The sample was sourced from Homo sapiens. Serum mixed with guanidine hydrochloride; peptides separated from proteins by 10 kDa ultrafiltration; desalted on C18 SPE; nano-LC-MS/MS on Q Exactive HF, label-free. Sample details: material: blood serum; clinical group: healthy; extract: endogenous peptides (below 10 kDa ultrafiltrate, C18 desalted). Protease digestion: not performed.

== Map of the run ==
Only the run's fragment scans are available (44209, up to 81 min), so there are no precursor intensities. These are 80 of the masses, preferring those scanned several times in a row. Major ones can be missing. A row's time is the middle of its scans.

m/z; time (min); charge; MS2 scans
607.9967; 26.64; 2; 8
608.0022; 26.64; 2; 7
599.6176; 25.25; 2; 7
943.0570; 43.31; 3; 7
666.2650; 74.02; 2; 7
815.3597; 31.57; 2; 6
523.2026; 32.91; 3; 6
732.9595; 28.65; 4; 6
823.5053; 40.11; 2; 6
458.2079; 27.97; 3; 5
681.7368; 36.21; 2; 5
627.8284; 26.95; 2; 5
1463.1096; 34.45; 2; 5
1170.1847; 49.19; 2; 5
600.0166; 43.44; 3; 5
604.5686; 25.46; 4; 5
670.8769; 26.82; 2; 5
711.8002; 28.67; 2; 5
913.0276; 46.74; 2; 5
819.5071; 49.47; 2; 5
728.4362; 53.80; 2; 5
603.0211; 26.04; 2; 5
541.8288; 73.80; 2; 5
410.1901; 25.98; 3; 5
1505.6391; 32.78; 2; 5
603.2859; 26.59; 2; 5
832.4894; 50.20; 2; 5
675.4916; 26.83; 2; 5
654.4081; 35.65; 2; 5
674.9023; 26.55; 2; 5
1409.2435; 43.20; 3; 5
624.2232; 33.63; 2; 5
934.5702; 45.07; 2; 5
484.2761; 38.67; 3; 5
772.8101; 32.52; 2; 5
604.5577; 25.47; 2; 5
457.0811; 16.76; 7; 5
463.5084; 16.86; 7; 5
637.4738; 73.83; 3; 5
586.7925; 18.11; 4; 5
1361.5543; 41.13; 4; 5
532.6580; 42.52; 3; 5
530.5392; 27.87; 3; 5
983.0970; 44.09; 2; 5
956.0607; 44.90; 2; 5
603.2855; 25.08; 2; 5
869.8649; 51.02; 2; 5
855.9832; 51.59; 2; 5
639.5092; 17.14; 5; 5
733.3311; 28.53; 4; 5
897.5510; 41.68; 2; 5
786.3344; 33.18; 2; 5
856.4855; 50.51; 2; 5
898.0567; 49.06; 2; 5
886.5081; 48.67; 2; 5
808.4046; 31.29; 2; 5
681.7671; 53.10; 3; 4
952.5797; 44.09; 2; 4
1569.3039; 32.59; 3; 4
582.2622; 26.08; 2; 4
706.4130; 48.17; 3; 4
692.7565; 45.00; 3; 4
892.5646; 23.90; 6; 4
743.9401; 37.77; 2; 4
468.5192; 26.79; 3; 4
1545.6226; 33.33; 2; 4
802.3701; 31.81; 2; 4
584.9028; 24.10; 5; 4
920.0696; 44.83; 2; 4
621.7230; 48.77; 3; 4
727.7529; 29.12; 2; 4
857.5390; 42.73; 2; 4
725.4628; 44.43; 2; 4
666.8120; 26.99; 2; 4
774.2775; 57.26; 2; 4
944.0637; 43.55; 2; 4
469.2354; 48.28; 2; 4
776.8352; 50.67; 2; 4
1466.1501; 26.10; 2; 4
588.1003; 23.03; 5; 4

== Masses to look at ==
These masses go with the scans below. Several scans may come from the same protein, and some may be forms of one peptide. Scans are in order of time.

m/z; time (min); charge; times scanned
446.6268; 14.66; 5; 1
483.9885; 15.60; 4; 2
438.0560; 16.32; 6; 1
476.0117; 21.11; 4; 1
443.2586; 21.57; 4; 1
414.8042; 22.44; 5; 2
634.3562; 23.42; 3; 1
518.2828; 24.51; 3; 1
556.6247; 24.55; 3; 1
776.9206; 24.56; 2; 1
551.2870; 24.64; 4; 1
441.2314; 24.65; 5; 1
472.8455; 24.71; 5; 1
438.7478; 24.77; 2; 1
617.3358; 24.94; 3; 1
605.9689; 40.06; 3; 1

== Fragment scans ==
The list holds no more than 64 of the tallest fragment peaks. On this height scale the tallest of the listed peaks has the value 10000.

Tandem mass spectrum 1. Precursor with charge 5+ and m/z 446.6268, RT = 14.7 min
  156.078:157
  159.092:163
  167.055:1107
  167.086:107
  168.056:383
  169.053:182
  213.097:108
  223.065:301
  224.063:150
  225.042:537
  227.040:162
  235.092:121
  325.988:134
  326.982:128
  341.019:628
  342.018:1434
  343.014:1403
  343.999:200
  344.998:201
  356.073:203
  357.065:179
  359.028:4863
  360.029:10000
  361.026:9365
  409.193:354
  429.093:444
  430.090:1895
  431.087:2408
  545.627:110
Proposed peptide: RHDWGHEKQRKHNLGHGH (60%)
From: Kininogen-1 (KNG1, P01042), if the peptide is right
Peak assignments: y1 156.078, immonium W 159.092, y2 213.097, b3 409.193, y14 3+ 545.627

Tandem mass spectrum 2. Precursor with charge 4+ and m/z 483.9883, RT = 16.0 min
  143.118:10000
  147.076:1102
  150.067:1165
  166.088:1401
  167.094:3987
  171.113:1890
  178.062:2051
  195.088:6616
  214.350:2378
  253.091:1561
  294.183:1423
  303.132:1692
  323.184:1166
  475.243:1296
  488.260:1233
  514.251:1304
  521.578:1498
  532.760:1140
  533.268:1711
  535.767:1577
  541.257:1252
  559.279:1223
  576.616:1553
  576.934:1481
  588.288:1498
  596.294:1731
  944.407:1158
Proposed peptide: GLGHGHEQQHGLGHGHKF (90%)
From: Kininogen-1 (KNG1, P01042)
Peak assignments: a2 143.118, y1 166.088, b2 171.113, y2 294.183, internal GHK 323.184, y4 488.260, b10 2+ 541.257, b6 559.279, y16 3+ 588.288

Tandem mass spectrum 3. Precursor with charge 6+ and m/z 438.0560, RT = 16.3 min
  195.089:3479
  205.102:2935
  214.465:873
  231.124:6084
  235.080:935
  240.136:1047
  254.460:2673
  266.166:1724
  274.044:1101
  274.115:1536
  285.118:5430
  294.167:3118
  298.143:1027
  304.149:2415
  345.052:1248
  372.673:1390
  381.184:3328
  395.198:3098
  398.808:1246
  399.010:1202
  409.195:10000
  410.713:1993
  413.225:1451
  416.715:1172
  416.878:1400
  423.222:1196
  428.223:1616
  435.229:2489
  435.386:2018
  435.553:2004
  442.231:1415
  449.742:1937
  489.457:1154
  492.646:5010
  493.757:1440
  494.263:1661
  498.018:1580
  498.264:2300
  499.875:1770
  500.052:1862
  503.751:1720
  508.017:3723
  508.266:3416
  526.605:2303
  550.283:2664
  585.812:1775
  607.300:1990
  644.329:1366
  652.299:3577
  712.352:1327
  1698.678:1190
Proposed peptide: RHDWGHEKQRKHNLGHGHKHE (90%)
From: Kininogen-1 (KNG1, P01042)
Peak assignments: b3 2+ 205.102, y2 285.118, b2 294.167, b4 2+ 298.143, y5 2+ 304.149, y3-H2O 395.198, b3 409.195, y13 3+ 526.605, y4 550.283, y5 607.300, b5 652.299

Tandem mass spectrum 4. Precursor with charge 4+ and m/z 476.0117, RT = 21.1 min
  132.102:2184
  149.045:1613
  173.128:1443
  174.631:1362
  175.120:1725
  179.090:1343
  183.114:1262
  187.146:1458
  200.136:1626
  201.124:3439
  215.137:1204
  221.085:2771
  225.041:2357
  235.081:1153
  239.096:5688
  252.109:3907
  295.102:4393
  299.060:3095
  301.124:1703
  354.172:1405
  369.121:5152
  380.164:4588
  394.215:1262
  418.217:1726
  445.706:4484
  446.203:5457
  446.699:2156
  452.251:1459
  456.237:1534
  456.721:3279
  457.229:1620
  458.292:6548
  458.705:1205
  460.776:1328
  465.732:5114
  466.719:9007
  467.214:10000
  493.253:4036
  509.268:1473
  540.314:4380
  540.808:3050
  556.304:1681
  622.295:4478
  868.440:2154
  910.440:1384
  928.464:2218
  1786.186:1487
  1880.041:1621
Proposed peptide: NHQLEVTPKNEHKTIL (90%)
From: Serine/threonine-protein kinase TAO3 (TAOK3, Q9H2K8)
Peak assignments: y1 132.102, b2-NH3 235.081, b2 252.109, b3 380.164, b4 493.253, y9 2+ 540.314, b5 622.295

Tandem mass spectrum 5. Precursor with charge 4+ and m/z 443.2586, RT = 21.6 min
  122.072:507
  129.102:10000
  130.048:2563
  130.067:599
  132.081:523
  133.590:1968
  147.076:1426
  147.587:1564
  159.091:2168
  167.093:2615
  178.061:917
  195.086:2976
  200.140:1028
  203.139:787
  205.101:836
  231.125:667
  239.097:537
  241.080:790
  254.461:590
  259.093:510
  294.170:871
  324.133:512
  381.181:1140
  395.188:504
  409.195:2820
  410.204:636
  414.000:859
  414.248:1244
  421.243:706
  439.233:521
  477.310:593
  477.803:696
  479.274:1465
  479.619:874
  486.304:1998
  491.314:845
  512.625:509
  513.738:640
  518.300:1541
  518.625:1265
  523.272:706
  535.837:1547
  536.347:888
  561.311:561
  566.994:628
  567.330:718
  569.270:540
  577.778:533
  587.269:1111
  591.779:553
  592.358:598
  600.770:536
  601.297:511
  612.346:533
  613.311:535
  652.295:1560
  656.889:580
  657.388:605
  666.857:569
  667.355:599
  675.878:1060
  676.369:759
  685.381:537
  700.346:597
Proposed peptide: AKEEELVKVREKQLA (90%)
From: Myosin-9 (MYH9, P35579)
Peak assignments: b2 200.140, y2 203.139, y8 2+ 486.304, y9 2+ 535.837, y14 3+ 566.994, y14 3+ isotope 567.330, b5 587.269, y11 2+ 656.889, y11 2+ isotope 657.388, b6 700.346

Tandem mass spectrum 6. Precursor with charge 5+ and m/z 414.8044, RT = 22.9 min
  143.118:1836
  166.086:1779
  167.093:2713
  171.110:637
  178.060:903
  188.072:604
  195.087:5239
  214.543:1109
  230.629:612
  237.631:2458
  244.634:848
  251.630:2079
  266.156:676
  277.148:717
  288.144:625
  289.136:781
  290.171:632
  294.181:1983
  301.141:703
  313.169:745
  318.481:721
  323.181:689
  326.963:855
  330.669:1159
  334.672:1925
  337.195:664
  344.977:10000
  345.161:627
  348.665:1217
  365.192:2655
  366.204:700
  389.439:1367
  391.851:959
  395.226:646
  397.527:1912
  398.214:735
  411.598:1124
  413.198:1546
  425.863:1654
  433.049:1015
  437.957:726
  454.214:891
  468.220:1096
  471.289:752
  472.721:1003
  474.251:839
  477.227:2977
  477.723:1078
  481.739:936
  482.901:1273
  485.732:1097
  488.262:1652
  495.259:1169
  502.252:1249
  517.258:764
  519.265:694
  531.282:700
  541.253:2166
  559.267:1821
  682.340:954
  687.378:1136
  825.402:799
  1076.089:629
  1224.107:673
Against scan 2, this peptide measures about 137.06 Da heavier. Recurring here: scan 2's y1, y2 and y4.
Proposed peptide: HGLGHGHEQQHGLGHGHKF (99%)
From: Kininogen-1 (KNG1, P01042)
Peak assignments: y1 166.086, a2 167.093, b2 195.087, y4 2+ 244.634, b5 2+ 251.630, y2 294.181, y5 2+ 313.169, b9 3+ 318.481, internal GHK 323.181, a4 337.195, b7 2+ 348.665, b4 365.192, y7 2+ 398.214, b8 2+ 413.198, b12 3+ 425.863, b9-H2O 2+ 468.220, b9 2+ 477.227, y4 488.262, y9 2+ 495.259, b5 502.252, b10 2+ 541.253, b6 559.267, y6 682.340

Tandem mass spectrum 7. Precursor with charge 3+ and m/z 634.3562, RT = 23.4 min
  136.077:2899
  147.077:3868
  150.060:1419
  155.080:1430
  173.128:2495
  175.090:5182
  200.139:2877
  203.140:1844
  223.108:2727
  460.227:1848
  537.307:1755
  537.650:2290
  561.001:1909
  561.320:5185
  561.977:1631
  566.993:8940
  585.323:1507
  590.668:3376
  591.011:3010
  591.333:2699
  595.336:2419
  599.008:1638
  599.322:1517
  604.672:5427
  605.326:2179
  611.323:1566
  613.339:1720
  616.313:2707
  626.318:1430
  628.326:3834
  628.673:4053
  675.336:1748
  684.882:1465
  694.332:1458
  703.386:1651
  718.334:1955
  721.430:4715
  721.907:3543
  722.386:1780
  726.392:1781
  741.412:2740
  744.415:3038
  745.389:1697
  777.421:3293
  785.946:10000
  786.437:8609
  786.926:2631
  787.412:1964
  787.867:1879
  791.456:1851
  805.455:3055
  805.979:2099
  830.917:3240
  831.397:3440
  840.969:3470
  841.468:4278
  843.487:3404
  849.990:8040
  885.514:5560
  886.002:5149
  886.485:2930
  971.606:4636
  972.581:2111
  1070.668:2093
Proposed peptide: MAKEEELVKVREKQLA (90%)
From: Myosin-9 (MYH9, P35579)
Peak assignments: a2 175.090, y2 203.140, b4 460.227, parent-NH3 3+ 628.673, y12 2+ 721.430, b13-NH3 2+ 777.421, b13 2+ 785.946, b7 831.397, b14-H2O 2+ 840.969, y14-NH3 2+ 841.468, y14 2+ 849.990, y15 2+ 885.514, y8 971.606, y9 1070.668

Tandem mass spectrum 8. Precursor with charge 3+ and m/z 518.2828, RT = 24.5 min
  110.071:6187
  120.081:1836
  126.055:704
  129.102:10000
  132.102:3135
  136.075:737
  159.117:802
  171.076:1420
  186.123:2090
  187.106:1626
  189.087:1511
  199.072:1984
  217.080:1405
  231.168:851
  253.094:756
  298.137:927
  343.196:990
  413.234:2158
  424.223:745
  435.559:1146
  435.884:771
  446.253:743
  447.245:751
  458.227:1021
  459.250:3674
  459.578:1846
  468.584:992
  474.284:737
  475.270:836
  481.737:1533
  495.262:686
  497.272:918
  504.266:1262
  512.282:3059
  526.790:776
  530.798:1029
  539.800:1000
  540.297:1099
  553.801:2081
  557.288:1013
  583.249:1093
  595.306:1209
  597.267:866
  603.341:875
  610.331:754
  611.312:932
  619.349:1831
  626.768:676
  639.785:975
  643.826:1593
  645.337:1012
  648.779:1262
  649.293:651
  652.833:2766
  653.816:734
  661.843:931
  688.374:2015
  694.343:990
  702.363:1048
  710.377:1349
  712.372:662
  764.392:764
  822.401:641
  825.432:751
Proposed peptide: ESVGKGAVHDVKDVL (99%)
From: Dermcidin (DCD, P81605), a common contaminant
Peak assignments: immonium H 110.071, y1 132.102, a2 189.087, b2-H2O 199.072, b2 217.080, y2 231.168, b3-H2O 298.137, internal DVK 343.196, y7 2+ 413.234, b9-H2O 2+ 424.223, y13 3+ 446.253, y4 474.284, y14 3+ 475.270, b10-H2O 2+ 481.737, parent-H2O 3+ 512.282, y10 2+ 526.790, b7-H2O 611.312, y12 2+ 619.349, b13-H2O 2+ 652.833, b13 2+ 661.843, y6 688.374, b14-H2O 2+ 702.363, b8-H2O 710.377, y7 825.432

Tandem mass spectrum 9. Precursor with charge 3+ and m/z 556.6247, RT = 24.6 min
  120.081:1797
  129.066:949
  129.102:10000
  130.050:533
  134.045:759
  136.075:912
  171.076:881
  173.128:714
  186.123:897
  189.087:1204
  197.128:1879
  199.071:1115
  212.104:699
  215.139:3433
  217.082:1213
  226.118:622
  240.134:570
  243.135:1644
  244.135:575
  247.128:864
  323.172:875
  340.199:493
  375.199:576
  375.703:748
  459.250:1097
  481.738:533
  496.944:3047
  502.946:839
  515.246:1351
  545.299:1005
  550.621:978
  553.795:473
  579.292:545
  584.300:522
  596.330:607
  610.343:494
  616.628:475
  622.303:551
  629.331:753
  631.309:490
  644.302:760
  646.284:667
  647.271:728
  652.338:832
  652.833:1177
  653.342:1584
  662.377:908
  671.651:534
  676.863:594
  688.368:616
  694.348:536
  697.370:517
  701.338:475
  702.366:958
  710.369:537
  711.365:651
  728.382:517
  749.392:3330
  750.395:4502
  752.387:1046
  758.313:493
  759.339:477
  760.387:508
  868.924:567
Against scan 8, the neutral mass is about 115.03 Da heavier. Shared peaks include that scan's b2. Shifted by that mass, divided by the ion's charge: that scan's y1 to 247.128 (y2 here), y10 2+ to 584.300 (y11 2+ here), y12 2+ to 676.863 (y13 2+ here).
Proposed peptide: ESVGKGAVHDVKDVLD (90%)
From: Dermcidin (DCD, P81605), a common contaminant
Peak assignments: y1 134.045, a2 189.087, b2-H2O 199.071, b2 217.082, y2 247.128, b10-H2O 2+ 481.738, parent-H2O 3+ 550.621, y11 2+ 584.300, b7 629.331, b13-H2O 2+ 652.833, y13 2+ 676.863, b14-H2O 2+ 702.366, b14 2+ 711.365, b8 728.382

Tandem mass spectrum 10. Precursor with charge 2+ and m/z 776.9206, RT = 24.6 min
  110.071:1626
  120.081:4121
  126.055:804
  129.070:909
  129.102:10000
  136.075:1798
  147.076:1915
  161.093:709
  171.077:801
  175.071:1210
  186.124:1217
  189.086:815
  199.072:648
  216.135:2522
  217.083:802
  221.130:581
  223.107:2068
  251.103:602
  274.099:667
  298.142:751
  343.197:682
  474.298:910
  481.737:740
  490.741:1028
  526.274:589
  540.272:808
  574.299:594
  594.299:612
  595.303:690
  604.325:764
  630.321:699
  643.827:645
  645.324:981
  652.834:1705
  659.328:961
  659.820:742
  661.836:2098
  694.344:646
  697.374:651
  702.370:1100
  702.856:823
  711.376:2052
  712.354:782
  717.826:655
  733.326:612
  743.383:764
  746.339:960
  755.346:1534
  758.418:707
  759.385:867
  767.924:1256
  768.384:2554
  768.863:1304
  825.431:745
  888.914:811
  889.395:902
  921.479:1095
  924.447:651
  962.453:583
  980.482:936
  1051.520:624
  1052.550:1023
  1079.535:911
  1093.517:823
The same neutral mass as scan 8, at another charge and at about the same time. The peaks in common include that scan's b2, b13 2+ and y7.
Proposed peptide: ESVGKGAVHDVKDVL (99%)
From: Dermcidin (DCD, P81605), a common contaminant
Peak assignments: immonium H 110.071, a2 189.086, b2-H2O 199.072, b2 217.083, b3-H2O 298.142, internal DVK 343.197, y4 474.298, b10-H2O 2+ 481.737, b10 2+ 490.741, b11 2+ 540.272, b12 2+ 604.325, b13-H2O 2+ 652.834, b13 2+ 661.836, b14-H2O 2+ 702.370, b14-NH3 2+ 702.856, b14 2+ 711.376, parent-H2O 2+ 767.924, y7 825.431, b10-H2O 962.453, b10 980.482, b11 1079.535

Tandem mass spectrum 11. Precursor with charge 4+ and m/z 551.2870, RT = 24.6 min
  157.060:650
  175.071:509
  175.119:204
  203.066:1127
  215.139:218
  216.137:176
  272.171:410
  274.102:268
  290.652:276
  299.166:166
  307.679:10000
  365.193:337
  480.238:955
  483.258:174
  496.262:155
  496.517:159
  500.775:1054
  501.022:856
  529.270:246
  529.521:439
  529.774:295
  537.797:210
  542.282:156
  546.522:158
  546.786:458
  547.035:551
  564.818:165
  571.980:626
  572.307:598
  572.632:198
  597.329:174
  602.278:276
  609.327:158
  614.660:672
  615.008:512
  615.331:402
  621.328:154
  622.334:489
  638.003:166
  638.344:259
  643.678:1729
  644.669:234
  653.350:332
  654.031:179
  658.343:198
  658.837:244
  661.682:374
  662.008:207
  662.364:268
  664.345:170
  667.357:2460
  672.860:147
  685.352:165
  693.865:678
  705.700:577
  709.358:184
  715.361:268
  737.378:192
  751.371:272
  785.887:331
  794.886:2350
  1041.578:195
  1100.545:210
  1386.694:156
Proposed peptide: SDASKKRLIEDTEDWRPR (99%)
From: PDZ and LIM domain protein 5 (PDLIM5, Q96HC4)
Peak assignments: a2 175.071, y1 175.119, b2 203.066, y2 272.171, b3 274.102, y4-NH3 2+ 299.166, y4 2+ 307.679, y5 2+ 365.193, y7 2+ 480.238, y16 4+ 500.775, y16 4+ isotope 501.022, y12 3+ 529.270, parent-H2O 4+ 546.786, parent-NH3 4+ 547.035, b10 2+ 564.818, y13 3+ 571.980, y4-NH3 597.329, y9 2+ 602.278, y14 3+ 614.660, b11 2+ 622.334, y15 3+ 643.678, b12-NH3 2+ 664.345, y16 3+ 667.357, b12 2+ 672.860, y17 3+ 705.700, y11 2+ 715.361, b13 2+ 737.378, b14-H2O 2+ 785.887, b14 2+ 794.886

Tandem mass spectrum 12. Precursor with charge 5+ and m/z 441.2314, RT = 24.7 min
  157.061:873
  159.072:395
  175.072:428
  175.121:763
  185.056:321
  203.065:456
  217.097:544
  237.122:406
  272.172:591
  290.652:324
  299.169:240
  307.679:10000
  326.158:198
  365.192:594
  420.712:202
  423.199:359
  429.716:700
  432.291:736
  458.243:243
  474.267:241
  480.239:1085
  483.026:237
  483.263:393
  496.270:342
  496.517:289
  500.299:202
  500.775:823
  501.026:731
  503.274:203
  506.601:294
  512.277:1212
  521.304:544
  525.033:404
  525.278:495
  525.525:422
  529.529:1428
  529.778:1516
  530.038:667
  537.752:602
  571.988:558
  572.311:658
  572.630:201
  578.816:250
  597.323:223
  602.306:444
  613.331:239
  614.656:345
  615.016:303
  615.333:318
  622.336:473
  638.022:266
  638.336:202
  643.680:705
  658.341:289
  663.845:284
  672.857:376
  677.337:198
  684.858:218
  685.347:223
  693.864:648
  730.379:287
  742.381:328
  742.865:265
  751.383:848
Same neutral mass as scan 11, at another charge and at about the same time. The peaks in common include scan 11's b11 2+, b12 2+, y1, y2, y4 2+, y5 2+, y7 2+ and y15 3+.
Proposed peptide: SDASKKRLIEDTEDWRPR (99%)
From: PDZ and LIM domain protein 5 (PDLIM5, Q96HC4)
Peak assignments: a2 175.072, y1 175.121, b2-H2O 185.056, b2 203.065, y2 272.172, y4-NH3 2+ 299.169, y4 2+ 307.679, y5 2+ 365.192, y6-H2O 2+ 420.712, y6 2+ 429.716, y7 2+ 480.239, b9 2+ 500.299, y8 2+ 537.752, y4-NH3 597.323, b11-H2O 2+ 613.331, b11 2+ 622.336, y15 3+ 643.680, b12-H2O 2+ 663.845, b12 2+ 672.857

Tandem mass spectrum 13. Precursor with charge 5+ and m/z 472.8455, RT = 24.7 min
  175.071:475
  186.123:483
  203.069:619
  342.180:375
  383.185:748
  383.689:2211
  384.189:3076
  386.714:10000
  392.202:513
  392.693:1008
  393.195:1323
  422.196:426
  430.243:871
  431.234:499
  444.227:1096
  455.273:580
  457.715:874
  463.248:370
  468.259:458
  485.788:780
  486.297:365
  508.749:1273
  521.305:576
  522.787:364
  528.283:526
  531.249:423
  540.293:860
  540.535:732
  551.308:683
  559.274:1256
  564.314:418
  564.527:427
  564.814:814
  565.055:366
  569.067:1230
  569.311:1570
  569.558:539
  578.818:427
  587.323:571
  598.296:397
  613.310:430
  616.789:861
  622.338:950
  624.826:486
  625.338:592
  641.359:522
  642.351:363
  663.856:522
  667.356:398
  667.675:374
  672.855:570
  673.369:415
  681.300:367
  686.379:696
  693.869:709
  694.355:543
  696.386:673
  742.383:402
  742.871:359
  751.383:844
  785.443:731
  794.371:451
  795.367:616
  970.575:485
Against scan 12, the neutral mass is about 158.07 Da heavier. Shared peaks include scan 12's b2, b11 2+ and b12 2+. Moved by the same mass, divided by the ion's charge: scan 12's y2 to 430.243 (y4 here), y4 2+ to 386.714 (y6 2+ here), y5 2+ to 444.227 (y7 2+ here), y6 2+ to 508.749 (y8 2+ here), y7 2+ to 559.274 (y9 2+ here).
Proposed peptide: SDASKKRLIEDTEDWRPRTG (90%)
From: PDZ and LIM domain protein 5 (PDLIM5, Q96HC4)
Peak assignments: a2 175.071, b2 203.069, y6 2+ 386.714, y4 430.243, y7 2+ 444.227, y8 2+ 508.749, y9 2+ 559.274, b10 2+ 564.814, y5-NH3 569.311, y10 2+ 616.789, b11 2+ 622.338, b12-H2O 2+ 663.856, y16 3+ 667.356, b12 2+ 672.855, y11 2+ 681.300

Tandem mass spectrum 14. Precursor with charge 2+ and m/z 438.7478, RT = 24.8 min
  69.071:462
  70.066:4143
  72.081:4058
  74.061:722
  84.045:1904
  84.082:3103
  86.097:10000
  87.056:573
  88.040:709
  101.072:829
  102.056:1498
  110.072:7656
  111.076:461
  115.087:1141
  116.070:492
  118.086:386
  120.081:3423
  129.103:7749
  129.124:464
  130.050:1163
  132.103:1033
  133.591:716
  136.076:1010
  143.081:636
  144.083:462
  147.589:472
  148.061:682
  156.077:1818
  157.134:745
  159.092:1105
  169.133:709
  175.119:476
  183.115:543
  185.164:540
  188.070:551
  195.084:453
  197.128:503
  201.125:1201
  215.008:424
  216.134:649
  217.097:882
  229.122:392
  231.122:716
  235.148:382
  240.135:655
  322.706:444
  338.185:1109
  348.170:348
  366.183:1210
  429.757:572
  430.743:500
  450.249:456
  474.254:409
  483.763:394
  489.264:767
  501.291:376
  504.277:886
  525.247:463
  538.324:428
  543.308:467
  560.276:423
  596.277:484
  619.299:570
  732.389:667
Proposed peptide: unassigned

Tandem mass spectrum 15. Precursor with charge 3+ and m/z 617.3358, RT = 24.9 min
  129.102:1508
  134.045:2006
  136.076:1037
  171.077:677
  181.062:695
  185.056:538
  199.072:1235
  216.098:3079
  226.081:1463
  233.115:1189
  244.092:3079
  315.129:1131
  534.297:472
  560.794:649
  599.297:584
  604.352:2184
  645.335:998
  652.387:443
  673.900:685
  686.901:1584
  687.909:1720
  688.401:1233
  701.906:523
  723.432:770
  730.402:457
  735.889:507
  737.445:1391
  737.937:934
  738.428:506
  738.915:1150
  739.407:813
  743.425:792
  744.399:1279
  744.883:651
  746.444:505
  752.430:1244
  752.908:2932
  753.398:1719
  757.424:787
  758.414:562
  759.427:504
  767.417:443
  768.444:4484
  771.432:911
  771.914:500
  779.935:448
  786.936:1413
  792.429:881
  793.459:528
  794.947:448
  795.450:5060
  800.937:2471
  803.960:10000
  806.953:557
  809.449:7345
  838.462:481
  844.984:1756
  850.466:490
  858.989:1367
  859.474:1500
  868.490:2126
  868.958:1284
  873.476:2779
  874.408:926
Proposed peptide: NEAYGRKYVPRAVLVD (90%)
From: Tubulin beta-1 chain (TUBB1, Q9H4B7)
Peak assignments: y1 134.045, immonium Y 136.076, a2 216.098, b2-H2O 226.081, y2 233.115, b2 244.092, b3 315.129, y12 2+ 686.901, b13-NH3 2+ 744.399, y7-NH3 752.430, b13 2+ 752.908, y13-H2O 2+ 759.427, y13 2+ 768.444, y14-H2O 2+ 794.947, y14-NH3 2+ 795.450, b14-NH3 2+ 800.937, y14 2+ 803.960, b14 2+ 809.449, b15-NH3 2+ 850.466, b15 2+ 858.989, y15-H2O 2+ 859.474, y15 2+ 868.490

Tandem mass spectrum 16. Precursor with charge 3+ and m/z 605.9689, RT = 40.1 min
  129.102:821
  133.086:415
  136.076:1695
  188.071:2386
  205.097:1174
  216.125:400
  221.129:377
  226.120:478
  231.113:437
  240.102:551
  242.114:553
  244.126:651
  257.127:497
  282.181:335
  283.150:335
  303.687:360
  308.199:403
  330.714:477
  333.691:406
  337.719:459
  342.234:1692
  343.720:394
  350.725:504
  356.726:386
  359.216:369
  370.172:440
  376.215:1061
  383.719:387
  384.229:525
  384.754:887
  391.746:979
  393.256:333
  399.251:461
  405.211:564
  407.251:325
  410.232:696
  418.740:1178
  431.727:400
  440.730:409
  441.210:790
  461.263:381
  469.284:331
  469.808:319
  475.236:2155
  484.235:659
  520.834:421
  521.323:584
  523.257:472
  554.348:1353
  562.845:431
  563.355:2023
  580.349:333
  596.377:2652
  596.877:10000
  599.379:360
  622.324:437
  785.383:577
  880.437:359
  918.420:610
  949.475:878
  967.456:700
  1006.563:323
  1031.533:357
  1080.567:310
Proposed peptide: [Acetyl]-AQQAADKYLYVDKNF (90%)
From: Myosin-9 (MYH9, P35579)
Peak assignments: immonium Y 136.076, b2 242.114, b3 370.172, y7-H2O 2+ 440.730, b4 441.210, y4 523.257, y5 622.324, y6 785.383, b8 918.420, b9 1031.533

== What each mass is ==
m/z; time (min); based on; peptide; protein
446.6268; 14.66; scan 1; RHDWGHEKQRKHNLGHGH (uncertain); KNG1, if the peptide is right
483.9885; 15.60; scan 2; GLGHGHEQQHGLGHGHKF; KNG1
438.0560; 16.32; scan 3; RHDWGHEKQRKHNLGHGHKHE; KNG1
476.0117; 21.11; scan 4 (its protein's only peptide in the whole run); NHQLEVTPKNEHKTIL; TAOK3 (rests on one peptide)
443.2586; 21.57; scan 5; AKEEELVKVREKQLA; MYH9
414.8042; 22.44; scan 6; HGLGHGHEQQHGLGHGHKF; KNG1
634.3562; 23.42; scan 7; MAKEEELVKVREKQLA; MYH9
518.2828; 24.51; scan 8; ESVGKGAVHDVKDVL; DCD, a contaminant
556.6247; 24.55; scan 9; ESVGKGAVHDVKDVLD; DCD, a contaminant
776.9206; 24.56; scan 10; ESVGKGAVHDVKDVL; DCD, a contaminant
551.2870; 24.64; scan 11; SDASKKRLIEDTEDWRPR; PDLIM5
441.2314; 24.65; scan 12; SDASKKRLIEDTEDWRPR; PDLIM5
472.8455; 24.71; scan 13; SDASKKRLIEDTEDWRPRTG; PDLIM5
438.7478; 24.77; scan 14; unknown; -
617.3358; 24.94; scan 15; NEAYGRKYVPRAVLVD; TUBB1
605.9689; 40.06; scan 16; [Acetyl]-AQQAADKYLYVDKNF; MYH9

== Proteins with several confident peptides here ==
- Scans 2, 3 and 6: 3 peptides of Kininogen-1 (KNG1, P01042). These scans cover residues 428-448 and 459-477 of its 644 residues. Scan 1 may belong here too.
- Scans 5, 7 and 16: 3 peptides of Myosin-9 (MYH9, P35579). These scans cover residues 2-16 and 848-863 of its 1960 residues.
- Scans 8, 9 and 10: 2 peptides of Dermcidin (DCD, P81605), a common contaminant. These scans cover residues 92-107 of its 110 residues.
- Scans 11, 12 and 13: 2 peptides of PDZ and LIM domain protein 5 (PDLIM5, Q96HC4). These scans cover residues 257-276 of its 596 residues.